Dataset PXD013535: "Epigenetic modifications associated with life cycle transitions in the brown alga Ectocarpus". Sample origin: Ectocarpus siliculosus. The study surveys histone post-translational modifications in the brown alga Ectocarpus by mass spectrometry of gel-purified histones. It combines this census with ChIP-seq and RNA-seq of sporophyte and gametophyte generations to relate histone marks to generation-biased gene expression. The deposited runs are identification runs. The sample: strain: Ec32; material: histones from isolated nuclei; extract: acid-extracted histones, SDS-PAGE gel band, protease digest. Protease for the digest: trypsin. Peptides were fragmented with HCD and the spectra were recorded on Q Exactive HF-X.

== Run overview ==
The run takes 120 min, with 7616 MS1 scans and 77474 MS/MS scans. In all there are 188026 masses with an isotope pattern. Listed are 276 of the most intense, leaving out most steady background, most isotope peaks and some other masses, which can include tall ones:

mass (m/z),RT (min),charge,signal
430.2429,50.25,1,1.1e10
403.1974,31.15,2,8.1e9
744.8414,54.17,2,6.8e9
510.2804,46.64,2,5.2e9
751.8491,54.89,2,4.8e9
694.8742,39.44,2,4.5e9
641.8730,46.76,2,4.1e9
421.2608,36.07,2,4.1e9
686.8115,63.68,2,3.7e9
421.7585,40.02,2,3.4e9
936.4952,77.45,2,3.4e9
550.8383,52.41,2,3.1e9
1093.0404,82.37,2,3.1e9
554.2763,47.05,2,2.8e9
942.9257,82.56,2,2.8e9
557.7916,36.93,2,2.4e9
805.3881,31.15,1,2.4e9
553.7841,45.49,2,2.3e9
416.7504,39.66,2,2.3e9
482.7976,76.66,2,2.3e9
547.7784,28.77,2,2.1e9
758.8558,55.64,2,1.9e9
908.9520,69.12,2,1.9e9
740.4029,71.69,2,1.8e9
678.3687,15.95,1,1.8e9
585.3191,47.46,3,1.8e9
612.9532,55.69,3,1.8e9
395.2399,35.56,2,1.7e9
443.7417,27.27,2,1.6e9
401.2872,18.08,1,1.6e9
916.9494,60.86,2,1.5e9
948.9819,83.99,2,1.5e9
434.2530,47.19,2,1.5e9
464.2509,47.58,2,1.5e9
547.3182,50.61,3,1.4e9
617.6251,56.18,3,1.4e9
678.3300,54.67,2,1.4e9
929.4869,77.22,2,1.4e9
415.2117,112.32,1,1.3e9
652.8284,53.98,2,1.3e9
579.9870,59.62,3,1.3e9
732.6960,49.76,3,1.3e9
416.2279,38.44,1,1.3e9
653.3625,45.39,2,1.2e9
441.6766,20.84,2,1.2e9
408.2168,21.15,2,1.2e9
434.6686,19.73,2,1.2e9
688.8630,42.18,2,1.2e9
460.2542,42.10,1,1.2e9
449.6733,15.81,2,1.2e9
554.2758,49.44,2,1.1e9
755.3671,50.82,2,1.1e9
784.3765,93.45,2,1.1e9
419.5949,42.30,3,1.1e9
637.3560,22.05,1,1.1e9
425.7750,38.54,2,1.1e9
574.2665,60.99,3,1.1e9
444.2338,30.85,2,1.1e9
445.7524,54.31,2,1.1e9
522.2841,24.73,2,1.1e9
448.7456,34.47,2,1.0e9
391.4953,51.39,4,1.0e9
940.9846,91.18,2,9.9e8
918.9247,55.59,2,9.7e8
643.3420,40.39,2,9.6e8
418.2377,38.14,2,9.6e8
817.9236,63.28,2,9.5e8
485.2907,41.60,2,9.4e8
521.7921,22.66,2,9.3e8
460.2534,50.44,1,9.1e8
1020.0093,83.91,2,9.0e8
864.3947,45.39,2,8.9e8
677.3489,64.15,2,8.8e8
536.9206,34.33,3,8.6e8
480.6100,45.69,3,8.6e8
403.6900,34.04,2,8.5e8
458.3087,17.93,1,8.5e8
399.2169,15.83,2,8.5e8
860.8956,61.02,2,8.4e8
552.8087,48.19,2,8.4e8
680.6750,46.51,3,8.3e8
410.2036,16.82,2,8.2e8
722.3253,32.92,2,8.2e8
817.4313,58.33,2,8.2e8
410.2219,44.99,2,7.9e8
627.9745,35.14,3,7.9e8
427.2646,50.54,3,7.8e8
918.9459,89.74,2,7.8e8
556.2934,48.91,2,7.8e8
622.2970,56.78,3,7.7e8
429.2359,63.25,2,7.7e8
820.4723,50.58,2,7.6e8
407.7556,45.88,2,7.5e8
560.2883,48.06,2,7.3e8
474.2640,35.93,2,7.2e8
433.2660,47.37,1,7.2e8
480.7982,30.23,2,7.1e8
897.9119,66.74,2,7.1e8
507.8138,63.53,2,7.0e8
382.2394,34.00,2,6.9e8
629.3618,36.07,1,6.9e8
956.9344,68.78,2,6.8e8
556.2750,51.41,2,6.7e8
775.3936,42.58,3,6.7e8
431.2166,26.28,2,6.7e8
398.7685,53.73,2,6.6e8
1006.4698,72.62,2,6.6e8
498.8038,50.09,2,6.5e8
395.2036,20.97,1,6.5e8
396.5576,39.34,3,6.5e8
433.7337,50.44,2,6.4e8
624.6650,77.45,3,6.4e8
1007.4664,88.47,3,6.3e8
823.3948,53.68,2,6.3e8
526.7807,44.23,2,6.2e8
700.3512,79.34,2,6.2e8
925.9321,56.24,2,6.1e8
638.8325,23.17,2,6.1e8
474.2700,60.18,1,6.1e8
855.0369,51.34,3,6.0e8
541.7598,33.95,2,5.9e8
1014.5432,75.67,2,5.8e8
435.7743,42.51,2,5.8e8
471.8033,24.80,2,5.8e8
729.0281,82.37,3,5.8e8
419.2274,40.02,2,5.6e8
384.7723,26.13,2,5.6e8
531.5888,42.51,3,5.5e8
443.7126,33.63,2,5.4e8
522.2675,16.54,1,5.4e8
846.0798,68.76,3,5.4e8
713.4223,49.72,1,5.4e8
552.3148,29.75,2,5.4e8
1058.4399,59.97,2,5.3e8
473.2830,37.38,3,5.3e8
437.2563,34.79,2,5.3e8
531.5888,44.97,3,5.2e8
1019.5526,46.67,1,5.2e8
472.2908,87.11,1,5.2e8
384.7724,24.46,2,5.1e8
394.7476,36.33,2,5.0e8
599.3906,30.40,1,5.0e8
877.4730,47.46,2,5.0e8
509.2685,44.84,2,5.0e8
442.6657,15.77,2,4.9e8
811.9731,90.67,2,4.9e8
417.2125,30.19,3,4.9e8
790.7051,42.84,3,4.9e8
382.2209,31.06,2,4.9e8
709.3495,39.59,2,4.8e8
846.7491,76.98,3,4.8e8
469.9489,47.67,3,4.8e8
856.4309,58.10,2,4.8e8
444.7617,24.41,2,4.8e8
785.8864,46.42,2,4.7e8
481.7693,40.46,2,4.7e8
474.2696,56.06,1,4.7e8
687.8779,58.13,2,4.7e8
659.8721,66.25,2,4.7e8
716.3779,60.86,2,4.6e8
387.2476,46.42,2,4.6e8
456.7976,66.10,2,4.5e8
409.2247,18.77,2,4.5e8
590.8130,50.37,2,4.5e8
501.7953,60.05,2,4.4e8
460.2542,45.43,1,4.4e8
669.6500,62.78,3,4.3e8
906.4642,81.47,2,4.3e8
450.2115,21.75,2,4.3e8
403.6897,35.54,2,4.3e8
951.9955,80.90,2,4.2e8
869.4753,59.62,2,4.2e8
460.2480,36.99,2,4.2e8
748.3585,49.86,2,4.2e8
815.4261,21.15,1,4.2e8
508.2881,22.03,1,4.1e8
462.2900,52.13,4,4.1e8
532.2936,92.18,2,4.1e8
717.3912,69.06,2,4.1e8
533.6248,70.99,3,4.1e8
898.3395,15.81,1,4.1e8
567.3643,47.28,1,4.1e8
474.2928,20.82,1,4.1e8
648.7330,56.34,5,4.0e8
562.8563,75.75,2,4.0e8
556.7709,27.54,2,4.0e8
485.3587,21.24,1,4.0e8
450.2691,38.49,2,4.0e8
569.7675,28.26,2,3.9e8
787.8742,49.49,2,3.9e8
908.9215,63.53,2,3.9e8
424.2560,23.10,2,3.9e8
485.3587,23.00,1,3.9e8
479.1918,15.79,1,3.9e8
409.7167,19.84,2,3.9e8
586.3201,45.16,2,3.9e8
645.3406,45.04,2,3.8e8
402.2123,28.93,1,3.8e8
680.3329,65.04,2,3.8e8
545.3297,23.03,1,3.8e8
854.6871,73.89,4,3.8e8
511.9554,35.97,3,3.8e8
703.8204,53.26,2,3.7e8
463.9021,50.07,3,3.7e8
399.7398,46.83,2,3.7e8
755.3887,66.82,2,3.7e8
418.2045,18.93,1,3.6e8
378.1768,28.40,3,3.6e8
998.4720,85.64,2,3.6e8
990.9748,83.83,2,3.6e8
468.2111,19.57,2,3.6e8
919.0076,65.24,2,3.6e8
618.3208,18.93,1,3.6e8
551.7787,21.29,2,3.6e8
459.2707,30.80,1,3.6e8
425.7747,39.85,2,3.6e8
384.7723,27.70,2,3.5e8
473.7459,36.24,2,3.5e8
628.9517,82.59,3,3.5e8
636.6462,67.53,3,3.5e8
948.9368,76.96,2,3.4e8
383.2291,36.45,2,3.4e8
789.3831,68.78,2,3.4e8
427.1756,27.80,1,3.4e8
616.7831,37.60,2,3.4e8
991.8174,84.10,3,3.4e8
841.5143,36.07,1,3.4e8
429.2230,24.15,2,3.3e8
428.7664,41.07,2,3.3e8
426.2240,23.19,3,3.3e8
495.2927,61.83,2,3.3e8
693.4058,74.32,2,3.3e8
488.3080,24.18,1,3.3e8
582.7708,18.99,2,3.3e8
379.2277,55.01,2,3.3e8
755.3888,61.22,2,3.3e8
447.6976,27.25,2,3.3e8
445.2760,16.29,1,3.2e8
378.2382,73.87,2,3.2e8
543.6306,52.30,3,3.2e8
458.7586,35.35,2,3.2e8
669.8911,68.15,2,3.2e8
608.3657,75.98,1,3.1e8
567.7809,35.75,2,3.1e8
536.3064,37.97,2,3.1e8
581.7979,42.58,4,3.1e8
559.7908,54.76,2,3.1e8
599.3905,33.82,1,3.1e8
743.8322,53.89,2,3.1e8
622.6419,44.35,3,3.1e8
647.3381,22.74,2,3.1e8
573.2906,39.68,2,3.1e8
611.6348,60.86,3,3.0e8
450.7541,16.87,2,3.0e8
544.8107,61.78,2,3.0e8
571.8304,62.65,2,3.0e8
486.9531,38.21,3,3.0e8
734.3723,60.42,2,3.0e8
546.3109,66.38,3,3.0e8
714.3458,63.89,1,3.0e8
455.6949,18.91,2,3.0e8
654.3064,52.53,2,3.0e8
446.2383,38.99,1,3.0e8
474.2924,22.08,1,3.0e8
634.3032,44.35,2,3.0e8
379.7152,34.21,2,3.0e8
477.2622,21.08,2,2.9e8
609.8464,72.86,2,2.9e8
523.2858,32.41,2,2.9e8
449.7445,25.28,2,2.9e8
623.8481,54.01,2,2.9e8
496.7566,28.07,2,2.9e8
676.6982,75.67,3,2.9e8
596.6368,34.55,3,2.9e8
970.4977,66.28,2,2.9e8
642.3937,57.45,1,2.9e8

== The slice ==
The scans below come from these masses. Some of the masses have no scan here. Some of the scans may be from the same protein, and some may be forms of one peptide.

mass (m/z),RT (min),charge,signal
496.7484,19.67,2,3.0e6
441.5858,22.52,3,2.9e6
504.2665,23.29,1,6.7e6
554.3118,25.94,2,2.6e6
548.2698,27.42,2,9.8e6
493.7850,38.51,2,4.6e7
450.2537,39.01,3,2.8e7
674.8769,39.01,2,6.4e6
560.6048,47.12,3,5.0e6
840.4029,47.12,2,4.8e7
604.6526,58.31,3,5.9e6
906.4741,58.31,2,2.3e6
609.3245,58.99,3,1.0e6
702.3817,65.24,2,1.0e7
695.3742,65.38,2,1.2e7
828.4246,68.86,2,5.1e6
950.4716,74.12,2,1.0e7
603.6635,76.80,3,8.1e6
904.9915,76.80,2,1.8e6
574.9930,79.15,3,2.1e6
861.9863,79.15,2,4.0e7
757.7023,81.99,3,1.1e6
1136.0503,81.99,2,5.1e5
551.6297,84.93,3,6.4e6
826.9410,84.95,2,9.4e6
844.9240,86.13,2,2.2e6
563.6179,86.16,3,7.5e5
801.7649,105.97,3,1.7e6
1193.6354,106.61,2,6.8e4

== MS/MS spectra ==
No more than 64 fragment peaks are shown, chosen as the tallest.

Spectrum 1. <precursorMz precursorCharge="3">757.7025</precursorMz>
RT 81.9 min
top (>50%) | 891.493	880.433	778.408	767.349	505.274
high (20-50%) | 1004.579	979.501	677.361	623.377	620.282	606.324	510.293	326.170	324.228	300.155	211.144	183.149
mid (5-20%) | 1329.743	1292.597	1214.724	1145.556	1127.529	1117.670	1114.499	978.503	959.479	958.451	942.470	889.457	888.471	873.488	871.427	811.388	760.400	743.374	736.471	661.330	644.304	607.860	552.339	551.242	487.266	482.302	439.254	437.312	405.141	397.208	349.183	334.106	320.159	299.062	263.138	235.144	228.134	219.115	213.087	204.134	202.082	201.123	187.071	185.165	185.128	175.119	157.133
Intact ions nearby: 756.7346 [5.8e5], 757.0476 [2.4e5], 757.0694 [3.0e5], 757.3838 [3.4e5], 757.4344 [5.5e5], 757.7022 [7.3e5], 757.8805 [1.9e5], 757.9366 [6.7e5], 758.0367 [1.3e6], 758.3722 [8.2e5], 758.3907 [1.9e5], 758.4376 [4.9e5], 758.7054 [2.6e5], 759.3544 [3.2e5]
Interpretation: VYGLNNVQAGEM[Oxidation]VIFDC[Carbamidomethyl]GLR
Confidence in the match: almost certain, 99%
Competing matches: n/a
Interpreted peaks: 175.119 -> y1 | 235.144 -> a2 | 263.138 -> b2 | 320.159 -> b3 | 334.106 -> internal-GEM[Oxidation] | 405.141 -> internal-AGEM[Oxidation] | 620.282 -> y5 | 644.304 -> b6-NH3 | 661.330 -> b6 | 743.374 -> b7-NH3 | 760.400 -> b7 | 767.349 -> y6 | 871.427 -> b8-NH3 | 880.433 -> y7 | 942.470 -> b9-NH3 | 979.501 -> y8 | 1145.556 -> b11 | 1292.597 -> b12
Probable second peptide in the scan: LADPLLLTATPGFGK [z=2] - 185.128 -> b2 | 204.134 -> y2 | 300.155 -> b3 | 397.208 -> b4 | 505.274 -> y5 | 510.293 -> b5 | 606.324 -> y6 | 623.377 -> b6 | 677.361 -> y7 | 778.408 -> y8 | 891.493 -> y9 | 1004.579 -> y10 | 1329.743 -> y13

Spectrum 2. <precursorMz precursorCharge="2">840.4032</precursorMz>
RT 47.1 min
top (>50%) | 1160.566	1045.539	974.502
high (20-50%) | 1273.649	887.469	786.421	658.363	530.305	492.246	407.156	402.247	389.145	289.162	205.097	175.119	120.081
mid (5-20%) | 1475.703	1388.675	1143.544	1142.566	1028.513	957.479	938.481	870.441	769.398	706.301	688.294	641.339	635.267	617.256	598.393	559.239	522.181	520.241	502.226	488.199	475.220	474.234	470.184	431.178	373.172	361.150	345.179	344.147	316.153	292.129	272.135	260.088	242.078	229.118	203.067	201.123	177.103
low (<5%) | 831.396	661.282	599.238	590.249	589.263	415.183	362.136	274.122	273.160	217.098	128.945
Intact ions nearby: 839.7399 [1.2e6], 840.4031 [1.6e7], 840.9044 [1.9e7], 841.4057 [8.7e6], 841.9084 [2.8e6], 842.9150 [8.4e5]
Interpretation: FGSDLDASTQQQLNR
Confidence in the match: almost certain, 99%
Competing matches: n/a
Interpreted peaks: 120.081 -> F immonium | 175.119 -> y1 | 177.103 -> a2 | 201.123 -> internal-DL-CO | 203.067 -> internal-SD | 205.097 -> b2 | 229.118 -> internal-DL | 242.078 -> internal-GSD-H2O | 260.088 -> internal-GSD | 272.135 -> y2-NH3 | 274.122 -> b3-H2O | 289.162 -> y2 | 292.129 -> b3 | 316.153 -> internal-SDL | 344.147 -> internal-DLD | 373.172 -> internal-GSDL | 389.145 -> b4-H2O | 402.247 -> y3 | 407.156 -> b4 | 415.183 -> internal-DLDA | 431.178 -> internal-SDLD | 492.246 -> a5 | 502.226 -> b5-H2O | 520.241 -> b5 | 530.305 -> y4 | 617.256 -> b6-H2O | 635.267 -> b6 | 641.339 -> y5-NH3 | 658.363 -> y5 | 688.294 -> b7-H2O | 706.301 -> b7 | 769.398 -> y6-NH3 | 786.421 -> y6 | 831.396 -> prec-H2O++ | 870.441 -> y7-NH3 | 887.469 -> y7 | 957.479 -> y8-NH3 | 974.502 -> y8 | 1028.513 -> y9-NH3 | 1045.539 -> y9 | 1143.544 -> y10-NH3 | 1160.566 -> y10 | 1273.649 -> y11 | 1388.675 -> y12 | 1475.703 -> y13

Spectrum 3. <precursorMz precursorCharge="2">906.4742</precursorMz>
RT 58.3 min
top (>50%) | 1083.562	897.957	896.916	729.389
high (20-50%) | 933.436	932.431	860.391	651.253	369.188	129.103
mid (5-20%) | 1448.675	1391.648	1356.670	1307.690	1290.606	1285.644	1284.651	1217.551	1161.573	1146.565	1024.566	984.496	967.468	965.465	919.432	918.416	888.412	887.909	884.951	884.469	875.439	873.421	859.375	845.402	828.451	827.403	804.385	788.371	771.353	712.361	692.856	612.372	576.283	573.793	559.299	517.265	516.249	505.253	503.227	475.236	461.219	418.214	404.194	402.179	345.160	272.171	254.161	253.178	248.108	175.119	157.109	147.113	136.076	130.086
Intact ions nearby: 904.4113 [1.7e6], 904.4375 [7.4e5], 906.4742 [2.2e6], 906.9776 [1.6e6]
Interpretation: RTGSIVDVPVGPEC[Carbamidomethyl]LGR
Confidence in the match: highly likely, 90%
Competing matches: n/a
Interpreted peaks: 157.109 -> y1-H2O | 175.119 -> y1 | 505.253 -> y4 | 712.361 -> b7-NH3 | 729.389 -> b7 | 771.353 -> y7-NH3 | 788.371 -> y7 | 828.451 -> b8 | 897.957 -> prec-NH3++ | 967.468 -> y9-NH3 | 984.496 -> y9 | 1024.566 -> b10 | 1083.562 -> y10 | 1307.690 -> b13

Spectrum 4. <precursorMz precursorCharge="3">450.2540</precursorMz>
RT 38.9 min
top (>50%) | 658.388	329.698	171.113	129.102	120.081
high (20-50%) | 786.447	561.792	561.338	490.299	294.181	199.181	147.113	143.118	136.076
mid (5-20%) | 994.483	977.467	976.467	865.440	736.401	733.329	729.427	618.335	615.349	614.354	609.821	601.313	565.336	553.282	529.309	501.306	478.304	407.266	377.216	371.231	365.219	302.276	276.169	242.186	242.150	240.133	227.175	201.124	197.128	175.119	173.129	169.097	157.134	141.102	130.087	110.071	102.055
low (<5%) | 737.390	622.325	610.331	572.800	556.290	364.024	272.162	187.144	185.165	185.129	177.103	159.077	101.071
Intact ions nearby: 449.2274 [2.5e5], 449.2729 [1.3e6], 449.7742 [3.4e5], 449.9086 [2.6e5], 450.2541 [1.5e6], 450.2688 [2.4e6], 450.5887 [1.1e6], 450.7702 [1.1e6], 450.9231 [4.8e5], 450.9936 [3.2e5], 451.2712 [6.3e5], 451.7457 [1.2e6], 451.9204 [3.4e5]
Interpretation: ILKEEGNSALFK
Confidence in the match: almost certain, 99%
Competing matches: n/a
Interpreted peaks: 102.055 -> E immonium | 120.081 -> F immonium | 129.102 -> y1-H2O | 130.087 -> y1-NH3 | 147.113 -> y1 | 199.181 -> a2 | 227.175 -> b2 | 272.162 -> internal-SAL | 294.181 -> y2 | 371.231 -> internal-LKE | 407.266 -> y3 | 478.304 -> y4 | 553.282 -> y10-NH3++ | 561.792 -> y10++ | 565.336 -> y5 | 609.821 -> y11-NH3++ | 618.335 -> y11++ | 736.401 -> y7 | 865.440 -> y8 | 976.467 -> y9-H2O | 977.467 -> y9-NH3 | 994.483 -> y9
Probable second peptide in the scan: IGAPALTTR [z=2] - 171.113 -> b2 | 175.119 -> y1 | 242.150 -> b3 | 276.169 -> y2 | 377.216 -> y3 | 490.299 -> y4 | 561.338 -> y5 | 658.388 -> y6 | 729.427 -> y7 | 786.447 -> y8

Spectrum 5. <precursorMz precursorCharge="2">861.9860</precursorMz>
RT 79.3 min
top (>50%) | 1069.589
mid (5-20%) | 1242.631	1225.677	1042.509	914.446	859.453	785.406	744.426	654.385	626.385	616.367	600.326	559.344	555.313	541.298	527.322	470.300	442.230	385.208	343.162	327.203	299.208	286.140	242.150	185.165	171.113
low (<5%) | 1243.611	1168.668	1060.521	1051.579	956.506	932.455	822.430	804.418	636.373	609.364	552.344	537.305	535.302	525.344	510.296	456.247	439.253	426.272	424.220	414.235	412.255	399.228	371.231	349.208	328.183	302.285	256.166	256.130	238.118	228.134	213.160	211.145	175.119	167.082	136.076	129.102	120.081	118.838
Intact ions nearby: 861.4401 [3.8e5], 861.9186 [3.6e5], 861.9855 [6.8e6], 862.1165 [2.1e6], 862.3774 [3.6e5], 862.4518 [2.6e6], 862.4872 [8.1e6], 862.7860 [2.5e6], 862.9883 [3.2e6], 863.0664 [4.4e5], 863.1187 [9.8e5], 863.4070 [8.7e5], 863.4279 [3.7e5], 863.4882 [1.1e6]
Interpretation: VLDGLGVPIDGAGPLTTK
Confidence in the match: almost certain, 99%
Competing matches: n/a
Interpreted peaks: 129.102 -> y1-H2O | 171.113 -> internal-GL | 185.165 -> a2 | 211.145 -> internal-PI | 213.160 -> b2 | 228.134 -> internal-GLG | 286.140 -> internal-LDG | 327.203 -> internal-GLGV | 328.183 -> b3 | 343.162 -> internal-DGLG | 349.208 -> y3 | 385.208 -> b4 | 527.322 -> a6 | 535.302 -> y11++ | 537.305 -> b6-H2O | 555.313 -> b6 | 559.344 -> y5 | 616.367 -> y6 | 626.385 -> a7 | 636.373 -> b7-H2O | 654.385 -> b7 | 744.426 -> y8 | 859.453 -> y9 | 1051.579 -> y11-H2O | 1069.589 -> y11 | 1168.668 -> y12 | 1225.677 -> y13

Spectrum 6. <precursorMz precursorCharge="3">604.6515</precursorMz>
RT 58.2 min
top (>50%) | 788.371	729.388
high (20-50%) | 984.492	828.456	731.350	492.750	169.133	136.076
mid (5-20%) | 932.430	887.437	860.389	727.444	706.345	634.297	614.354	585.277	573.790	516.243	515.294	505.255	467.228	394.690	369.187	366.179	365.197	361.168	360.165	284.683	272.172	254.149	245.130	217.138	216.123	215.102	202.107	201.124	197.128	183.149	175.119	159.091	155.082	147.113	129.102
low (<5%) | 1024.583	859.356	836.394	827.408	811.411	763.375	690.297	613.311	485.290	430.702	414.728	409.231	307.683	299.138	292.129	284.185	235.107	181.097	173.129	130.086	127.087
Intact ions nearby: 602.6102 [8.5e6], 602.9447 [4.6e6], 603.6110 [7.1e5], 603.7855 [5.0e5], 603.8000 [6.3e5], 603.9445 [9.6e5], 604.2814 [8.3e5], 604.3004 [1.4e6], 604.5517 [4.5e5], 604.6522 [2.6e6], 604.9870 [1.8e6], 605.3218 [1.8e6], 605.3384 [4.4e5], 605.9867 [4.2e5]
The same neutral mass as scan 3, in a different charge state and at about the same time. Shared peaks include scan 3's b7, b8, b10, y1, y4, y7 and y9.
Interpretation: RTGSIVDVPVGPEC[Carbamidomethyl]LGR
Confidence in the match: almost certain, 99%
Competing matches: n/a
Interpreted peaks: 127.087 -> internal-GP-CO | 155.082 -> internal-GP | 169.133 -> internal-VP-CO | 173.129 -> internal-SI-CO | 175.119 -> y1 | 197.128 -> internal-VP | 201.124 -> internal-SI | 215.102 -> internal-VD | 254.149 -> internal-PVG | 307.683 -> b6++ | 365.197 -> b7++ | 366.179 -> y6++ | 394.690 -> y7++ | 414.728 -> b8++ | 492.750 -> y9++ | 505.255 -> y4 | 515.294 -> b5 | 634.297 -> y5 | 729.388 -> b7 | 731.350 -> y6 | 788.371 -> y7 | 828.456 -> b8 | 887.437 -> y8 | 984.492 -> y9 | 1024.583 -> b10

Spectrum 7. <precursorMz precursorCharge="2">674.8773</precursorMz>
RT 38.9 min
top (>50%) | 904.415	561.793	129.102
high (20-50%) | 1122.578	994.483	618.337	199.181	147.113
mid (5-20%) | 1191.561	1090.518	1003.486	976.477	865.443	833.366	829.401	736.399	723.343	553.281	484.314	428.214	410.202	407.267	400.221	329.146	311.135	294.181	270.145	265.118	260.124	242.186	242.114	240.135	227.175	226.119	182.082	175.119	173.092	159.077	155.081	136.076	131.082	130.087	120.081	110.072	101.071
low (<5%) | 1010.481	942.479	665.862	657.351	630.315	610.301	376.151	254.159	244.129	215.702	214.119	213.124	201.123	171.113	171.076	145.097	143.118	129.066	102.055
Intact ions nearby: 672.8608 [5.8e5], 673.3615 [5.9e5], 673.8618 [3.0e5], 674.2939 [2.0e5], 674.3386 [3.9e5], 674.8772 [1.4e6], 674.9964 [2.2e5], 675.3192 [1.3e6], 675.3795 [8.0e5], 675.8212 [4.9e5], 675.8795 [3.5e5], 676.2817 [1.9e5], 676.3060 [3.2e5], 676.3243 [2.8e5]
Same neutral mass as scan 4, in a different charge state and at about the same time. Shared peaks include scan 4's y1, y2, y3, y7, y8, y9, y10++ and y11++.
Interpretation: ILKEEGNSALFK
Confidence in the match: almost certain, 99%
Competing matches: n/a
Interpreted peaks: 102.055 -> E immonium | 120.081 -> F immonium | 129.102 -> y1-H2O | 130.087 -> y1-NH3 | 147.113 -> y1 | 199.181 -> a2 | 227.175 -> b2 | 294.181 -> y2 | 407.267 -> y3 | 484.314 -> b4 | 553.281 -> y10-NH3++ | 561.793 -> y10++ | 618.337 -> y11++ | 736.399 -> y7 | 865.443 -> y8 | 976.477 -> y9-H2O | 994.483 -> y9 | 1122.578 -> y10

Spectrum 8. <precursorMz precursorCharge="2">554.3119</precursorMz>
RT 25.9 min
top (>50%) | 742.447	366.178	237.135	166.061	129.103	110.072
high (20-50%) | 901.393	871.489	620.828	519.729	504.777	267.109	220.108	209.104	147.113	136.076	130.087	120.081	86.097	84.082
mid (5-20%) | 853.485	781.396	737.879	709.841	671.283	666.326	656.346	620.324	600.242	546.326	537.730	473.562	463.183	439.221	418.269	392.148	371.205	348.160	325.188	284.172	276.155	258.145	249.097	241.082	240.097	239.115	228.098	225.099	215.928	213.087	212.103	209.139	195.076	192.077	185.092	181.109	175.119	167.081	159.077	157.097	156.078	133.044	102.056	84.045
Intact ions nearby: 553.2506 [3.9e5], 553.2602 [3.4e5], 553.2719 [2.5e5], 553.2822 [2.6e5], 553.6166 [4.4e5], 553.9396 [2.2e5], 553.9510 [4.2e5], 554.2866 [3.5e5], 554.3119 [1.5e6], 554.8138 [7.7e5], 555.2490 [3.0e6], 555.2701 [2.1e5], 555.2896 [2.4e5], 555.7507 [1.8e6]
Interpretation: VHEPVQTGLK
Confidence in the match: almost certain, 99%
Competing matches: n/a
Interpreted peaks: 84.045 -> E-H2O immonium | 84.082 -> K-NH3 immonium | 86.097 -> L/I immonium | 102.056 -> E immonium | 110.072 -> H immonium | 129.103 -> y1-H2O | 130.087 -> y1-NH3 | 147.113 -> y1 | 159.077 -> internal-TG | 209.139 -> a2 | 237.135 -> b2 | 239.115 -> internal-HE-CO | 249.097 -> internal-HE-H2O | 267.109 -> internal-HE | 325.188 -> internal-PVQ | 366.178 -> b3 | 418.269 -> y4 | 504.777 -> y9++ | 546.326 -> y5 | 742.447 -> y7 | 853.485 -> y8-H2O | 871.489 -> y8

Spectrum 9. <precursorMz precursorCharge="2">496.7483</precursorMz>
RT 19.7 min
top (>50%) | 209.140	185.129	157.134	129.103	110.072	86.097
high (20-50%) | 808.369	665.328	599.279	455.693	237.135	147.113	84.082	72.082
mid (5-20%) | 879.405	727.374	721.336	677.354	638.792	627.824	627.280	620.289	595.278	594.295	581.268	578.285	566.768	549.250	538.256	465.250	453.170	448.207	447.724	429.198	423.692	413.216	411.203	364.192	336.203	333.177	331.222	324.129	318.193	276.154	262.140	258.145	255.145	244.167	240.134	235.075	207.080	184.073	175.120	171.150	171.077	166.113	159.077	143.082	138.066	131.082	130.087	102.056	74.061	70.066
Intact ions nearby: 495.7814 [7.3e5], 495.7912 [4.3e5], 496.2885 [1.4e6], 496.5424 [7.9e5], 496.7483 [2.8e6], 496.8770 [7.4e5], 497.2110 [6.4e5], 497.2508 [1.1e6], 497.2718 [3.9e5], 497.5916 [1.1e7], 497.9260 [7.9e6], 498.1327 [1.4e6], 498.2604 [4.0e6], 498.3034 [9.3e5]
Interpretation: IASTATDADK
Confidence in the match: almost certain, 99%
Competing matches: n/a
Interpreted peaks: 74.061 -> T immonium | 84.082 -> K-NH3 immonium | 86.097 -> L/I immonium | 129.103 -> y1-H2O | 130.087 -> y1-NH3 | 147.113 -> y1 | 157.134 -> a2 | 185.129 -> b2 | 244.167 -> a3 | 262.140 -> y2 | 333.177 -> y3 | 448.207 -> y4 | 549.250 -> y5 | 620.289 -> y6 | 721.336 -> y7 | 808.369 -> y8 | 879.405 -> y9
Probable second peptide in the scan: HVVEEAVKGEHEK [z=3] - 237.135 -> b2 | 276.154 -> y2 | 336.203 -> b3 | 413.216 -> y3 | 599.279 -> y5 | 665.328 -> b6 | 727.374 -> y6

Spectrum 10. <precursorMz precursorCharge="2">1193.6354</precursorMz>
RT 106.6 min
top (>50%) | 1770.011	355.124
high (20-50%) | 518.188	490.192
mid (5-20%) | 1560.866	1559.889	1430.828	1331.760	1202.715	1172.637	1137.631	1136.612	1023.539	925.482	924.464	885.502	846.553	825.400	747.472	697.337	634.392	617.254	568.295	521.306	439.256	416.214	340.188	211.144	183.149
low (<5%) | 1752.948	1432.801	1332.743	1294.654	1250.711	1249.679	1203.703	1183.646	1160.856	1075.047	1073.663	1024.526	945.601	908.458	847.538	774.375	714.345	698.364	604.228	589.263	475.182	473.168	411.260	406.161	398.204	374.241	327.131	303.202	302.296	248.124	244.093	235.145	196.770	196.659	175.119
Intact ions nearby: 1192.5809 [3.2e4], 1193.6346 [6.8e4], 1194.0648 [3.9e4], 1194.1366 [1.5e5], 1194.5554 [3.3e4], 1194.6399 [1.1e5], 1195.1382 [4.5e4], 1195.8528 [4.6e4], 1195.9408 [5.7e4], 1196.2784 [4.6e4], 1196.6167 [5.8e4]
Interpretation: [Gln->pyro-Glu]-QDQYVPLEVEEQVVILFAGVK
Confidence in the match: almost certain, 99%
Competing matches: n/a
Interpreted peaks: 183.149 -> internal-PL-CO | 211.144 -> internal-PL | 244.093 -> internal-DQ | 303.202 -> y3 | 327.131 -> a3 | 340.188 -> internal-PLE | 355.124 -> b3 | 374.241 -> y4 | 439.256 -> internal-VPLE | 490.192 -> a4 | 518.188 -> b4 | 521.306 -> y5 | 568.295 -> internal-PLEVE | 589.263 -> a5 | 617.254 -> b5 | 634.392 -> y6 | 697.337 -> internal-PLEVEE | 747.472 -> y7 | 846.553 -> y8 | 885.502 -> y16++ | 945.601 -> y9 | 1073.663 -> y10 | 1202.715 -> y11 | 1331.760 -> y12 | 1430.828 -> y13 | 1559.889 -> y14 | 1752.948 -> y16-NH3 | 1770.011 -> y16

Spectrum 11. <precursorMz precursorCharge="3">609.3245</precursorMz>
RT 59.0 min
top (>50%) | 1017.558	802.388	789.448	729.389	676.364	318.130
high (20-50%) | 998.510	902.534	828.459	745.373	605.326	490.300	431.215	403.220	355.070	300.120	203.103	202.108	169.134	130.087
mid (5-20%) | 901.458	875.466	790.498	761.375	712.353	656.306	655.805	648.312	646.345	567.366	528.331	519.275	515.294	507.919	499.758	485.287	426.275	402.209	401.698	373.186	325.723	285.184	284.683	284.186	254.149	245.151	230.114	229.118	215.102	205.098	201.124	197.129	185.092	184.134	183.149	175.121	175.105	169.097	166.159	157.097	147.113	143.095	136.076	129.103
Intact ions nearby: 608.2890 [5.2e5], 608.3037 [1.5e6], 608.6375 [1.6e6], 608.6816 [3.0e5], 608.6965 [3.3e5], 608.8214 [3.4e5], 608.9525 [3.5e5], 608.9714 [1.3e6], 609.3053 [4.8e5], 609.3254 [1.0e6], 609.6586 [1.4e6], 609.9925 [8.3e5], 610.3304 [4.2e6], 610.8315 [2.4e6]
Compared with scan 3, the neutral mass is about 14.02 Da heavier. The peaks in common include scan 3's b7, b8 and y1. Moved by the same mass: that scan's y4 to 519.275, y7 to 802.388, y9 to 998.510.
Interpretation: RTGSIVDVPVGPEC[Propionamide]LGR
Confidence in the match: more likely than not, 70%
Competing matches: n/a
Interpreted peaks: 175.121 -> y1 | 254.149 -> internal-PVG | 373.186 -> y6++ | 401.698 -> y7++ | 402.209 -> b4 | 499.758 -> y9++ | 515.294 -> b5 | 519.275 -> y4 | 648.312 -> y5 | 729.389 -> b7 | 745.373 -> y6 | 802.388 -> y7 | 828.459 -> b8 | 901.458 -> y8 | 998.510 -> y9

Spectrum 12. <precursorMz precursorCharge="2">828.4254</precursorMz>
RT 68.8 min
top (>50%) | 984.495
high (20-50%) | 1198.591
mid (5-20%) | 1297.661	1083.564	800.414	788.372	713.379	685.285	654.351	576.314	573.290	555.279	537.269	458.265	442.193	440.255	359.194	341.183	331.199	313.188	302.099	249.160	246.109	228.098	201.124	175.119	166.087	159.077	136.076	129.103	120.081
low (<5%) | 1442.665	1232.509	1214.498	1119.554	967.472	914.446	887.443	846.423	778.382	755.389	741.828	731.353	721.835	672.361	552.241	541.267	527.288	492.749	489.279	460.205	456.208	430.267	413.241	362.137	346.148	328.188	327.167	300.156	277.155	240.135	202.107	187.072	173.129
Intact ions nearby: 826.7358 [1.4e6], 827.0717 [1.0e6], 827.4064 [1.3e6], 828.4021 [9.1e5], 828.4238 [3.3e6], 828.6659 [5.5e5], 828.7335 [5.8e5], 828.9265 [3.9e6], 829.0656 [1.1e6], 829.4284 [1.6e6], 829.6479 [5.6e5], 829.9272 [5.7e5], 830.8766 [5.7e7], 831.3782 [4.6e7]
Against scan 6, the neutral mass is about 156.10 Da lighter. Recurring here: that scan's y1, y6, y7, y8, y9 and y9++. Shifted by that mass: that scan's b5 to 359.194 (b4 here), b7 to 573.290 (b6 here), b8 to 672.361 (b7 here).
Interpretation: TGSIVDVPVGPEC[Carbamidomethyl]LGR
Confidence in the match: almost certain, 99%
Competing matches: n/a
Interpreted peaks: 159.077 -> b2 | 173.129 -> internal-SI-CO | 175.119 -> y1 | 201.124 -> internal-SI | 228.098 -> b3-H2O | 246.109 -> b3 | 328.188 -> internal-IVD | 331.199 -> a4 | 341.183 -> b4-H2O | 359.194 -> b4 | 430.267 -> a5 | 440.255 -> b5-H2O | 458.265 -> b5 | 492.749 -> y9++ | 555.279 -> b6-H2O | 573.290 -> b6 | 654.351 -> b7-H2O | 672.361 -> b7 | 731.353 -> y6 | 788.372 -> y7 | 887.443 -> y8 | 967.472 -> y9-NH3 | 984.495 -> y9 | 1083.564 -> y10 | 1198.591 -> y11 | 1297.661 -> y12

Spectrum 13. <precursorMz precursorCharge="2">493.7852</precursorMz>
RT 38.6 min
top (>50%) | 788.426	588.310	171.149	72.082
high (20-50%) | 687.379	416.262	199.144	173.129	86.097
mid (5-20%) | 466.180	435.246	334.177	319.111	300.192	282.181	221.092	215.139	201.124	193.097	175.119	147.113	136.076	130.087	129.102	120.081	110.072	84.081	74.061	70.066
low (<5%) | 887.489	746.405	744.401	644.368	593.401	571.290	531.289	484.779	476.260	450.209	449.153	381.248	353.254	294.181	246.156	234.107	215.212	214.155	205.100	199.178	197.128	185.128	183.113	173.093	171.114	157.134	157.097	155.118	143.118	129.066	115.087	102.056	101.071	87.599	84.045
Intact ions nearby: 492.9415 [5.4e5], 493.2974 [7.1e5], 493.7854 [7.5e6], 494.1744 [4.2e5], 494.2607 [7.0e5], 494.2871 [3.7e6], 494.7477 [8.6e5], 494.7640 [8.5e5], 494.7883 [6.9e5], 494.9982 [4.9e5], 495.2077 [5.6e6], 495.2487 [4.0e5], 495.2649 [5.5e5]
Interpretation: VVTVGDGIAR
Confidence in the match: almost certain, 99%
Competing matches: n/a
Interpreted peaks: 72.082 -> V immonium | 74.061 -> T immonium | 86.097 -> L/I immonium | 129.102 -> internal-VG-CO | 143.118 -> internal-GI-CO | 157.097 -> internal-VG | 157.134 -> internal-IA-CO | 171.114 -> internal-GI | 171.149 -> a2 | 173.129 -> internal-VT-CO | 175.119 -> y1 | 183.113 -> internal-VT-H2O | 185.128 -> internal-IA | 199.144 -> b2 | 201.124 -> internal-VT | 246.156 -> y2 | 282.181 -> b3-H2O | 300.192 -> b3 | 381.248 -> b4-H2O | 416.262 -> y4 | 435.246 -> y9-H2O++ | 484.779 -> prec-H2O++ | 531.289 -> y5 | 571.290 -> y6-NH3 | 588.310 -> y6 | 687.379 -> y7 | 788.426 -> y8 | 887.489 -> y9

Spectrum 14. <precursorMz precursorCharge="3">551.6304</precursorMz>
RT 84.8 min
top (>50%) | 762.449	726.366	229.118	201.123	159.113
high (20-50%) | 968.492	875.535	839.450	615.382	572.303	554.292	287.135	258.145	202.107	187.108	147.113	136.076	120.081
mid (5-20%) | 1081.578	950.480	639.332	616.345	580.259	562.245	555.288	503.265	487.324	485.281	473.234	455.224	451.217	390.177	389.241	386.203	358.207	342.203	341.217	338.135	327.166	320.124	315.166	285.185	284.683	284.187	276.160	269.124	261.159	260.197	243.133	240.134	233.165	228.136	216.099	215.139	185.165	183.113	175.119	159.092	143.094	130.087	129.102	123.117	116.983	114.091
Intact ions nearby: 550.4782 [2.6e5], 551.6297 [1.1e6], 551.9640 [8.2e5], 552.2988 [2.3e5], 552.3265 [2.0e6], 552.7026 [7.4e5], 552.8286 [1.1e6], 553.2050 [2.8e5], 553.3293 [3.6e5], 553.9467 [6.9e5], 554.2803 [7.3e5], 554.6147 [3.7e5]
Interpretation: SVASQVIELSSYLEK
Confidence in the match: almost certain, 99%
Competing matches: n/a
Interpreted peaks: 129.102 -> y1-H2O | 130.087 -> y1-NH3 | 136.076 -> Y immonium | 147.113 -> y1 | 159.113 -> a2 | 183.113 -> internal-LS-H2O | 187.108 -> b2 | 201.123 -> internal-LS | 215.139 -> internal-IE-CO | 216.099 -> internal-SQ | 228.136 -> internal-QV | 240.134 -> b3-H2O | 243.133 -> internal-IE | 258.145 -> b3 | 269.124 -> internal-ASQ-H2O | 287.135 -> internal-ASQ | 315.166 -> internal-SQV | 320.124 -> internal-SSY-H2O | 327.166 -> b4-H2O | 338.135 -> internal-SSY | 341.217 -> internal-QVI | 342.203 -> internal-VIE | 386.203 -> internal-VASQ | 389.241 -> y3 | 451.217 -> internal-LSSY | 455.224 -> b5-H2O | 473.234 -> b5 | 554.292 -> b6-H2O | 572.303 -> b6 | 639.332 -> y5 | 726.366 -> y6 | 839.450 -> y7 | 950.480 -> y8-H2O | 968.492 -> y8 | 1081.578 -> y9

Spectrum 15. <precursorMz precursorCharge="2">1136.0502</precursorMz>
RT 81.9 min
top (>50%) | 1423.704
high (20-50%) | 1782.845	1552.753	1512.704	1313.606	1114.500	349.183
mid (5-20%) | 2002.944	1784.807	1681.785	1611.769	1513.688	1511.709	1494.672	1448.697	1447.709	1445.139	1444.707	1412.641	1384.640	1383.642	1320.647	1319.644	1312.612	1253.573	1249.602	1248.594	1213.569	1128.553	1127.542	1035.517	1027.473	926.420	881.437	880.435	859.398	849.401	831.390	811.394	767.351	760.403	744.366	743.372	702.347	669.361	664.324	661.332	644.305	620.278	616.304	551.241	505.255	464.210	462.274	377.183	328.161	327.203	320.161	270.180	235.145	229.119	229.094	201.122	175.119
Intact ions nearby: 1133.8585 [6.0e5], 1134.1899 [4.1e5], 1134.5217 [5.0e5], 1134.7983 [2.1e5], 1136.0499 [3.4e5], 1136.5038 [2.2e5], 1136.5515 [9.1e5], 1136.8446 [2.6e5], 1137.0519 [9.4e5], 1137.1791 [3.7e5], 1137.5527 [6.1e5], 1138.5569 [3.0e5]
Same neutral mass as scan 1, in a different charge state and at about the same time. Recurring here: that scan's b3, b6, b7, y1, y5, y6 and y7.
Interpretation: VYGLNNVQAGEM[Oxidation]VIFDC[Carbamidomethyl]GLR
Confidence in the match: almost certain, 98%
Competing matches: n/a
Interpreted peaks: 175.119 -> y1 | 235.145 -> a2 | 320.161 -> b3 | 328.161 -> internal-NNV | 505.255 -> y4 | 620.278 -> y5 | 644.305 -> b6-NH3 | 661.332 -> b6 | 743.372 -> b7-NH3 | 760.403 -> b7 | 767.351 -> y6 | 880.435 -> y7 | 881.437 -> y7 M+1 | 1127.542 -> prec-NH3++ | 1312.612 -> y11 | 1319.644 -> y12-CH4SO | 1320.647 -> y12-CH4SO M+1 | 1383.642 -> y12 | 1384.640 -> y12 M+1 | 1447.709 -> y13-CH4SO | 1494.672 -> y13-NH3 | 1511.709 -> y13

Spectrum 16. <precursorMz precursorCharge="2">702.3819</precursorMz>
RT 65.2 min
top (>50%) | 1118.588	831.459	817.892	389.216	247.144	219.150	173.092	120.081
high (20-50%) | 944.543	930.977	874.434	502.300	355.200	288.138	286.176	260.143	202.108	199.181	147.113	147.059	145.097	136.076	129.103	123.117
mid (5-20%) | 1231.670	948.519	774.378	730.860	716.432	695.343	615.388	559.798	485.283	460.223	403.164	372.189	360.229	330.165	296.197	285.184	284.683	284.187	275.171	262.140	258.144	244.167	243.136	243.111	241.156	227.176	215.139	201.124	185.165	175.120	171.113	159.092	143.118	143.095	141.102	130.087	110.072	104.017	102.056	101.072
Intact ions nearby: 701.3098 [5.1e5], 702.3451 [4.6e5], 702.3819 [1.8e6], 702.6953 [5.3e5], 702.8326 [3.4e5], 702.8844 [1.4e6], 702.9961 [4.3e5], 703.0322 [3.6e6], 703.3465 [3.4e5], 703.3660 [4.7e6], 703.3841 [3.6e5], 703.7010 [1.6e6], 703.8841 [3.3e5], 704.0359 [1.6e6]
Interpretation: TAIC[Propionamide]IDTIINQK
Confidence in the match: highly likely, 90%
Competing matches: n/a
Interpreted peaks: 101.072 -> Q immonium | 129.103 -> y1-H2O | 130.087 -> y1-NH3 | 145.097 -> a2 | 147.113 -> y1 | 173.092 -> b2 | 258.144 -> y2-NH3 | 275.171 -> y2 | 286.176 -> b3 | 330.165 -> internal-IDT | 372.189 -> y3-NH3 | 389.216 -> y3 | 403.164 -> internal-C[Propionamide]ID | 460.223 -> b4 | 502.300 -> y4 | 559.798 -> y9++ | 615.388 -> y5 | 716.432 -> y6 | 831.459 -> y7 | 944.543 -> y8 | 1118.588 -> y9 | 1231.670 -> y10

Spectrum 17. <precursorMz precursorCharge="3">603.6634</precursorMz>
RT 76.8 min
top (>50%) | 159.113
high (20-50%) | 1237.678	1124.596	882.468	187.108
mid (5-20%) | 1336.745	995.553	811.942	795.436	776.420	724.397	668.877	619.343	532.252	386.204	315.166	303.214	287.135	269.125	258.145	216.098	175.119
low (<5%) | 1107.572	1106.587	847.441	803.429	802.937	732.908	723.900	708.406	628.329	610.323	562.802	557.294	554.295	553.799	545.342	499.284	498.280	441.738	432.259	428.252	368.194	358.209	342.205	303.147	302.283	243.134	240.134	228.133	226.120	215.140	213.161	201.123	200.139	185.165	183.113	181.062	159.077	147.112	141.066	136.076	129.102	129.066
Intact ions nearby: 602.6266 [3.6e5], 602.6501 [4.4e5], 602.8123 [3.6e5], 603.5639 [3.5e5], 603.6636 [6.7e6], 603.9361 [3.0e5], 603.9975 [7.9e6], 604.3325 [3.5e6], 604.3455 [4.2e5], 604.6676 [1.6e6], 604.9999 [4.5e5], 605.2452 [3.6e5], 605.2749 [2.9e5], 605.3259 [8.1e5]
Compared with scan 14, this peptide measures about 156.10 Da heavier. Recurring here: that scan's b2 and b3. Moved by the same mass: scan 14's y1 to 303.214 (y2 here), y3 to 545.342 (y4 here), y5 to 795.436 (y6 here), y6 to 882.468 (y7 here), y7 to 995.553 (y8 here).
Interpretation: SVASQVIELSSYLEKR
Confidence in the match: almost certain, 99%
Competing matches: n/a
Interpreted peaks: 136.076 -> Y immonium | 141.066 -> internal-AS-H2O | 159.077 -> internal-AS | 159.113 -> a2 | 175.119 -> y1 | 183.113 -> internal-LS-H2O | 185.165 -> internal-VI-CO | 187.108 -> b2 | 200.139 -> internal-QV-CO | 201.123 -> internal-LS | 213.161 -> internal-VI | 215.140 -> internal-IE-CO | 216.098 -> internal-SQ | 228.133 -> internal-QV | 240.134 -> b3-H2O | 243.134 -> internal-IE | 258.145 -> b3 | 269.125 -> internal-ASQ-H2O | 287.135 -> internal-ASQ | 303.214 -> y2 | 315.166 -> internal-SQV | 342.205 -> internal-VIE | 386.204 -> internal-VASQ | 428.252 -> internal-SQVI | 432.259 -> y3 | 441.738 -> y7++ | 498.280 -> y8++ | 545.342 -> y4 | 553.799 -> y9-H2O++ | 554.295 -> b6-H2O | 562.802 -> y9++ | 619.343 -> y10++ | 668.877 -> y11++ | 708.406 -> y5 | 723.900 -> y12-H2O++ | 724.397 -> y12-NH3++ | 732.908 -> y12++ | 776.420 -> y13++ | 795.436 -> y6 | 802.937 -> y14-H2O++ | 803.429 -> y14-NH3++ | 811.942 -> y14++ | 882.468 -> y7 | 995.553 -> y8 | 1106.587 -> y9-H2O | 1107.572 -> y9-NH3 | 1124.596 -> y9 | 1237.678 -> y10 | 1336.745 -> y11

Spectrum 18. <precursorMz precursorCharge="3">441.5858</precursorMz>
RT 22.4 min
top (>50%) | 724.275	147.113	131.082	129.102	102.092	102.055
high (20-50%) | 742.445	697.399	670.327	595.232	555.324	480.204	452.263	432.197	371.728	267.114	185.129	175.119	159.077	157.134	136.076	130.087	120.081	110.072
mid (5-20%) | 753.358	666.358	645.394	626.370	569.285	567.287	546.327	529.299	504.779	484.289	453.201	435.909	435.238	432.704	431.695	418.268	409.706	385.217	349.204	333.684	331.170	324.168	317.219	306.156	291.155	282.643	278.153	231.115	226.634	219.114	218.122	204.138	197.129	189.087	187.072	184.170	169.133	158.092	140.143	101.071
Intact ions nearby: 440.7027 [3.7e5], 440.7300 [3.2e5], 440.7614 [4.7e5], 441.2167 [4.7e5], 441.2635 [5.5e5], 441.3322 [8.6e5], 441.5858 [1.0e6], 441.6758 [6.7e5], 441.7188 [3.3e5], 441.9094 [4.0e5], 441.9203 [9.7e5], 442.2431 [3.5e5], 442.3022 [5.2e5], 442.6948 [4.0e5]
Compared with scan 8, this peptide measures about 215.13 Da heavier. Shared peaks include that scan's y1, y4, y5, y7 and y9++. Moved by the same mass: scan 8's b2 to 452.263 (b4 here).
Interpretation: KSVHEPVQTGLK
Confidence in the match: almost certain, 99%
Competing matches: n/a
Interpreted peaks: 101.071 -> Q immonium | 102.055 -> E immonium | 110.072 -> H immonium | 129.102 -> y1-H2O | 130.087 -> y1-NH3 | 147.113 -> y1 | 218.122 -> b4-NH3++ | 226.634 -> b4++ | 282.643 -> b5-NH3++ | 291.155 -> b5++ | 306.156 -> internal-SVH-H2O | 317.219 -> y3 | 324.168 -> internal-SVH | 331.170 -> b6-NH3++ | 371.728 -> y7++ | 418.268 -> y4 | 435.238 -> b4-NH3 | 435.909 -> prec-NH3+++ | 452.263 -> b4 | 504.779 -> y9++ | 529.299 -> y5-NH3 | 546.327 -> y5 | 645.394 -> y6 | 742.445 -> y7

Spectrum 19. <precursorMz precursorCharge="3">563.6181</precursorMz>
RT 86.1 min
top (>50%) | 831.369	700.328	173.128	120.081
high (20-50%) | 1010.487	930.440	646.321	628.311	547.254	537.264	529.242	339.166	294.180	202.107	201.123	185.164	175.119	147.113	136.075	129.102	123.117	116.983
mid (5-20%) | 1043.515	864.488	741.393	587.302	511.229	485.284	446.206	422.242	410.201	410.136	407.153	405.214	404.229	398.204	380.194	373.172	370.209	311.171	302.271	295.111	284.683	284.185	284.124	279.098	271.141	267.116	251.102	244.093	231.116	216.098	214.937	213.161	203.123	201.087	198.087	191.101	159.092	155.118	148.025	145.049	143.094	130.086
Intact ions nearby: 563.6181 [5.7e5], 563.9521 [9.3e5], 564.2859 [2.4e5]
Interpretation: TVGSAMVLVMYDQFK
Confidence in the match: almost certain, 99%
Competing matches: n/a
Interpreted peaks: 120.081 -> F immonium | 129.102 -> y1-H2O | 130.086 -> y1-NH3 | 136.075 -> Y immonium | 147.113 -> y1 | 173.128 -> a2 | 185.164 -> internal-VL-CO | 198.087 -> internal-GSA-H2O | 201.123 -> b2 | 213.161 -> internal-VL | 216.098 -> internal-GSA | 231.116 -> internal-MV | 244.093 -> internal-DQ | 251.102 -> internal-YD-CO | 267.116 -> internal-MY-CO | 279.098 -> internal-YD | 294.180 -> y2 | 295.111 -> internal-MY | 398.204 -> b5-H2O | 404.229 -> y3-H2O | 405.214 -> y3-NH3 | 407.153 -> internal-YDQ | 410.136 -> internal-MYD | 422.242 -> y3 | 529.242 -> b6-H2O | 537.264 -> y4 | 547.254 -> b6 | 628.311 -> b7-H2O | 646.321 -> b7 | 700.328 -> y5 | 741.393 -> b8-H2O | 831.369 -> y6 | 930.440 -> y7 | 1043.515 -> y8

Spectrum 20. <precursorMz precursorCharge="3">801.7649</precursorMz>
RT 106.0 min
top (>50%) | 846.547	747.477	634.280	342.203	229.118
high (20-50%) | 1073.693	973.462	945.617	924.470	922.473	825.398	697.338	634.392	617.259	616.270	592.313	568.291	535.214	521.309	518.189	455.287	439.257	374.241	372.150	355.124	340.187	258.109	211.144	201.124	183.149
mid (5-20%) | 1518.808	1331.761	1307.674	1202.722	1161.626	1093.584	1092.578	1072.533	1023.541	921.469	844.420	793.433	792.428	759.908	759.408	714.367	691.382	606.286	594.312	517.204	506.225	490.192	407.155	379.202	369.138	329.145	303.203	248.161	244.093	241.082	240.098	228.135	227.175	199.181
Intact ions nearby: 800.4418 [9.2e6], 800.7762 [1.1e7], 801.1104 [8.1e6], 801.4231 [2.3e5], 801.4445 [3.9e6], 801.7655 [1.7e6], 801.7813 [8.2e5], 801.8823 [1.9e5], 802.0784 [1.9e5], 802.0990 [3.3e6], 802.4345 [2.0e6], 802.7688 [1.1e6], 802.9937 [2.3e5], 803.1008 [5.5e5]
Compared with scan 10, this peptide measures about 17.02 Da heavier. The peaks in common include scan 10's y4, y5, y6, y7, y8, y9, y11 and y12. Shifted by that mass: that scan's b3 to 372.150, b4 to 535.214, b5 to 634.280.
Interpretation: QDQYVPLEVEEQVVILFAGVK
Confidence in the match: almost certain, 99%
Competing matches: n/a
Interpreted peaks: 183.149 -> internal-PL-CO | 199.181 -> internal-IL-CO | 211.144 -> internal-PL | 227.175 -> internal-IL | 228.135 -> internal-QV | 240.098 -> internal-EQ-H2O | 244.093 -> b2 | 258.109 -> internal-EQ | 303.203 -> y3 | 340.187 -> internal-PLE | 355.124 -> b3-NH3 | 372.150 -> b3 | 374.241 -> y4 | 407.155 -> internal-DQY | 439.257 -> internal-VPLE | 506.225 -> internal-DQYV | 517.204 -> b4-H2O | 518.189 -> b4-NH3 | 521.309 -> y5 | 535.214 -> b4 | 606.286 -> a5 | 616.270 -> b5-H2O | 617.259 -> b5-NH3 | 634.280 -> b5 | 634.392 -> y6 | 697.338 -> internal-PLEVEE | 747.477 -> y7 | 844.420 -> b7 | 846.547 -> y8 | 945.617 -> y9 | 973.462 -> b8 | 1072.533 -> b9 | 1202.722 -> y11 | 1331.761 -> y12
Probable second peptide in the scan: DLLLLDVTPLSQGIETVGGVMTK [z=3] - 229.118 -> b2 | 248.161 -> y2 | 342.203 -> b3 | 379.202 -> y3 | 455.287 -> b4 | 592.313 -> y6 | 691.382 -> y7 | 792.428 -> y8 | 921.469 -> y9

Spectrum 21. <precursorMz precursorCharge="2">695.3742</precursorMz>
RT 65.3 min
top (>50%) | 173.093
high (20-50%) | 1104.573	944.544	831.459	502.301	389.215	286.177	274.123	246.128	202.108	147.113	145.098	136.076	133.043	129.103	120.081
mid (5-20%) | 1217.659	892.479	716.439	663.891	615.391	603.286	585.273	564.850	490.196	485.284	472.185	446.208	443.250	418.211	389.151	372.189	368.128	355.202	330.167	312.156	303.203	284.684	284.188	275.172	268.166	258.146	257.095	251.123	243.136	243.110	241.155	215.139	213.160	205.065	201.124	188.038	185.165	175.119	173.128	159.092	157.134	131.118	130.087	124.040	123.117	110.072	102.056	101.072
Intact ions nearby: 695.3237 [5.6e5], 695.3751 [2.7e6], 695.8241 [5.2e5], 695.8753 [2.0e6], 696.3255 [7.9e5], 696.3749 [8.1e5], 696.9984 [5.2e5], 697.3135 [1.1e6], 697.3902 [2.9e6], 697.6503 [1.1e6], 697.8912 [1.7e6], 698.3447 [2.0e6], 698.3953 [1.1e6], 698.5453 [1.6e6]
Against scan 16, this peptide measures about 14.02 Da lighter. Recurring here: that scan's b3, y1, y2, y3, y4, y6, y7 and y8. Shifted by that mass: scan 16's b4 to 446.208, y9 to 1104.573, y10 to 1217.659.
Interpretation: TAIC[Carbamidomethyl]IDTIINQK
Confidence in the match: almost certain, 99%
Competing matches: n/a
Interpreted peaks: 101.072 -> Q immonium | 129.103 -> y1-H2O | 130.087 -> y1-NH3 | 133.043 -> C(cam) immonium | 145.098 -> a2 | 147.113 -> y1 | 173.093 -> b2 | 215.139 -> internal-TI | 243.110 -> internal-NQ | 246.128 -> internal-IC[Carbamidomethyl]-CO | 258.146 -> y2-NH3 | 268.166 -> b3-H2O | 274.123 -> internal-IC[Carbamidomethyl] | 275.172 -> y2 | 286.177 -> b3 | 312.156 -> internal-IDT-H2O | 330.167 -> internal-IDT | 372.189 -> y3-NH3 | 389.151 -> internal-C[Carbamidomethyl]ID | 389.215 -> y3 | 418.211 -> a4 | 443.250 -> internal-IDTI | 446.208 -> b4 | 490.196 -> internal-C[Carbamidomethyl]IDT | 502.301 -> y4 | 716.439 -> y6 | 831.459 -> y7 | 944.544 -> y8 | 1104.573 -> y9 | 1217.659 -> y10

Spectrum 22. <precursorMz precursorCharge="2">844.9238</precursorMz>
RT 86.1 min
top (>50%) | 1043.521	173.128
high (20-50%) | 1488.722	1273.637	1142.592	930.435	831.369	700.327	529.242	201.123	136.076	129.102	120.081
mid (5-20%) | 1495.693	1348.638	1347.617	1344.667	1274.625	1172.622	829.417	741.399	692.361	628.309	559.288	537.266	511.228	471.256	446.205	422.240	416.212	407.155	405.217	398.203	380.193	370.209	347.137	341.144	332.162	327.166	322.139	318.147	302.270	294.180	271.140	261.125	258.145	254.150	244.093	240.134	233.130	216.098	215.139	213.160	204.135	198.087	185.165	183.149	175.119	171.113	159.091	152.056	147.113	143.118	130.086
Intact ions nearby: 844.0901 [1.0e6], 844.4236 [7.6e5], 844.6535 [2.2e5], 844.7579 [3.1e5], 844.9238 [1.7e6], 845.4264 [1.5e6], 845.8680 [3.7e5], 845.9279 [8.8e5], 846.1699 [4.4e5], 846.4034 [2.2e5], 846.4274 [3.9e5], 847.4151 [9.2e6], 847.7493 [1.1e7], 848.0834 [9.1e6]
Same neutral mass as scan 19, in a different charge state and at about the same time. Recurring here: scan 19's y1, y2, y3, y4, y5, y6, y7 and y8.
Interpretation: TVGSAMVLVMYDQFK
Confidence in the match: almost certain, 99%
Competing matches: n/a
Interpreted peaks: 120.081 -> F immonium | 129.102 -> y1-H2O | 130.086 -> y1-NH3 | 136.076 -> Y immonium | 147.113 -> y1 | 173.128 -> a2 | 185.165 -> internal-VL-CO | 198.087 -> internal-GSA-H2O | 201.123 -> b2 | 213.160 -> internal-VL | 216.098 -> internal-GSA | 240.134 -> b3-H2O | 244.093 -> internal-DQ | 258.145 -> b3 | 294.180 -> y2 | 327.166 -> b4-H2O | 347.137 -> internal-GSAM | 398.203 -> b5-H2O | 407.155 -> internal-YDQ | 416.212 -> b5 | 422.240 -> y3 | 529.242 -> b6-H2O | 537.266 -> y4 | 628.309 -> b7-H2O | 700.327 -> y5 | 741.399 -> b8-H2O | 831.369 -> y6 | 930.435 -> y7 | 1043.521 -> y8 | 1142.592 -> y9 | 1273.637 -> y10 | 1344.667 -> y11 | 1488.722 -> y13

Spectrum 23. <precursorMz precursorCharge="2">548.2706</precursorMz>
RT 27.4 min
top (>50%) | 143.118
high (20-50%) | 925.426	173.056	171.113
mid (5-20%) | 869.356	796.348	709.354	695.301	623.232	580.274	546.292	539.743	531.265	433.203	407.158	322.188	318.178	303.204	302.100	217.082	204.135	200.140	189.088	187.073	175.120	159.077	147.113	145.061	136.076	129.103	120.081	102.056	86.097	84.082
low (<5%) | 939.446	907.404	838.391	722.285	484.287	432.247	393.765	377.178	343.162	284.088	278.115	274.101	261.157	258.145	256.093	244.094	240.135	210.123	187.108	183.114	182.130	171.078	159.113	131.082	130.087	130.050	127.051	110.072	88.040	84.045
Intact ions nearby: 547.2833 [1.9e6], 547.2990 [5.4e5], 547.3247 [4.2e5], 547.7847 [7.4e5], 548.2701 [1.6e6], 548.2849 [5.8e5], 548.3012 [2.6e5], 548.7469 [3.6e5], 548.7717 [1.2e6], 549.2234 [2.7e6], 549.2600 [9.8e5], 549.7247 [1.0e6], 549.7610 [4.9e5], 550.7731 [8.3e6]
Interpretation: AVSEYNEVGK
Confidence in the match: almost certain, 99%
Competing matches: n/a
Interpreted peaks: 84.045 -> E-H2O immonium | 84.082 -> K-NH3 immonium | 102.056 -> E immonium | 129.103 -> y1-H2O | 130.087 -> y1-NH3 | 136.076 -> Y immonium | 143.118 -> a2 | 147.113 -> y1 | 171.113 -> b2 | 187.108 -> y2-NH3 | 189.088 -> internal-SE-CO | 204.135 -> y2 | 217.082 -> internal-SE | 240.135 -> b3-H2O | 244.094 -> internal-NE | 258.145 -> b3 | 278.115 -> internal-YN | 303.204 -> y3 | 343.162 -> internal-NEV | 407.158 -> internal-EYN | 432.247 -> y4 | 546.292 -> y5 | 709.354 -> y6 | 838.391 -> y7 | 925.426 -> y8

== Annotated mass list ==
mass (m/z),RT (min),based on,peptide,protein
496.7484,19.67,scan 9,IASTATDADK,ATP synthase subunit alpha (D8LJM3)
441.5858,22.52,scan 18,KSVHEPVQTGLK,ATP synthase subunit alpha (D8LJM3)
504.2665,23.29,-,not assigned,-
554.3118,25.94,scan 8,VHEPVQTGLK,ATP synthase subunit alpha (D8LJM3)
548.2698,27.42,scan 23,AVSEYNEVGK,ATP synthase subunit alpha (D8LJM3)
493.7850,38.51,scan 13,VVTVGDGIAR,ATP synthase subunit alpha (D8LJM3)
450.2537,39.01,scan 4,ILKEEGNSALFK,ADP/ATP translocase (D7FR66)
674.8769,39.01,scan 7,ILKEEGNSALFK,ADP/ATP translocase (D7FR66)
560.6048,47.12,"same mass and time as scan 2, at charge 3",FGSDLDASTQQQLNR,ATP synthase subunit alpha (D8LJM3)
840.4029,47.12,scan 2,FGSDLDASTQQQLNR,ATP synthase subunit alpha (D8LJM3)
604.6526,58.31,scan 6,RTGSIVDVPVGPEC[Carbamidomethyl]LGR,ATP synthase subunit alpha (D8LJM3)
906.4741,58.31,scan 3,RTGSIVDVPVGPEC[Carbamidomethyl]LGR,ATP synthase subunit alpha (D8LJM3)
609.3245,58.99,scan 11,RTGSIVDVPVGPEC[Propionamide]LGR (uncertain),"ATP synthase subunit alpha (D8LJM3), if the peptide is right"
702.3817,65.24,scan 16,TAIC[Propionamide]IDTIINQK,ATP synthase subunit alpha (D8LJM3)
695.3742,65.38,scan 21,TAIC[Carbamidomethyl]IDTIINQK,ATP synthase subunit alpha (D8LJM3)
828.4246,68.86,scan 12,TGSIVDVPVGPEC[Carbamidomethyl]LGR,ATP synthase subunit alpha (D8LJM3)
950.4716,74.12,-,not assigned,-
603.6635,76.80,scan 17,SVASQVIELSSYLEKR,ATP synthase subunit alpha (D8LJM3)
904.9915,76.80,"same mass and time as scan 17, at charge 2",SVASQVIELSSYLEKR,ATP synthase subunit alpha (D8LJM3)
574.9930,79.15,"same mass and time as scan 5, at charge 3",VLDGLGVPIDGAGPLTTK,ATP synthase subunit alpha (D8LJM3)
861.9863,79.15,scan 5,VLDGLGVPIDGAGPLTTK,ATP synthase subunit alpha (D8LJM3)
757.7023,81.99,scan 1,VYGLNNVQAGEM[Oxidation]VIFDC[Carbamidomethyl]GLR,ATP synthase subunit alpha (D8LJM3)
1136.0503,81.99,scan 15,VYGLNNVQAGEM[Oxidation]VIFDC[Carbamidomethyl]GLR,ATP synthase subunit alpha (D8LJM3)
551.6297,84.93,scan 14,SVASQVIELSSYLEK,ATP synthase subunit alpha (D8LJM3)
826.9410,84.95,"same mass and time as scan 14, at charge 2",SVASQVIELSSYLEK,ATP synthase subunit alpha (D8LJM3)
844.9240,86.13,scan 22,TVGSAMVLVMYDQFK,ADP/ATP translocase (D7FR66)
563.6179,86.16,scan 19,TVGSAMVLVMYDQFK,ADP/ATP translocase (D7FR66)
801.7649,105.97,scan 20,QDQYVPLEVEEQVVILFAGVK,ATP synthase subunit alpha (D8LJM3)
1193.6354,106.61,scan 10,[Gln->pyro-Glu]-QDQYVPLEVEEQVVILFAGVK,ATP synthase subunit alpha (D8LJM3)

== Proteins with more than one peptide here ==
- Scans 1, 2, 3, 5, 6, 8, 9, 10, 12, 13, 14, 15, 16, 17, 18, 20, 21 and 23: 14 peptides of ATP synthase subunit alpha (Esi_0026_0111, D8LJM3). These scans cover residues 39-104, 134-168, 184-195, 220-231, 416-430 and 440-460 of its 522 residues. Scan 11 may belong here too.
- Scans 4, 7, 19 and 22: 2 peptides of ADP/ATP translocase (Esi_0211_0009, D7FR66). These scans cover residues 265-276 and 285-299 of its 305 residues.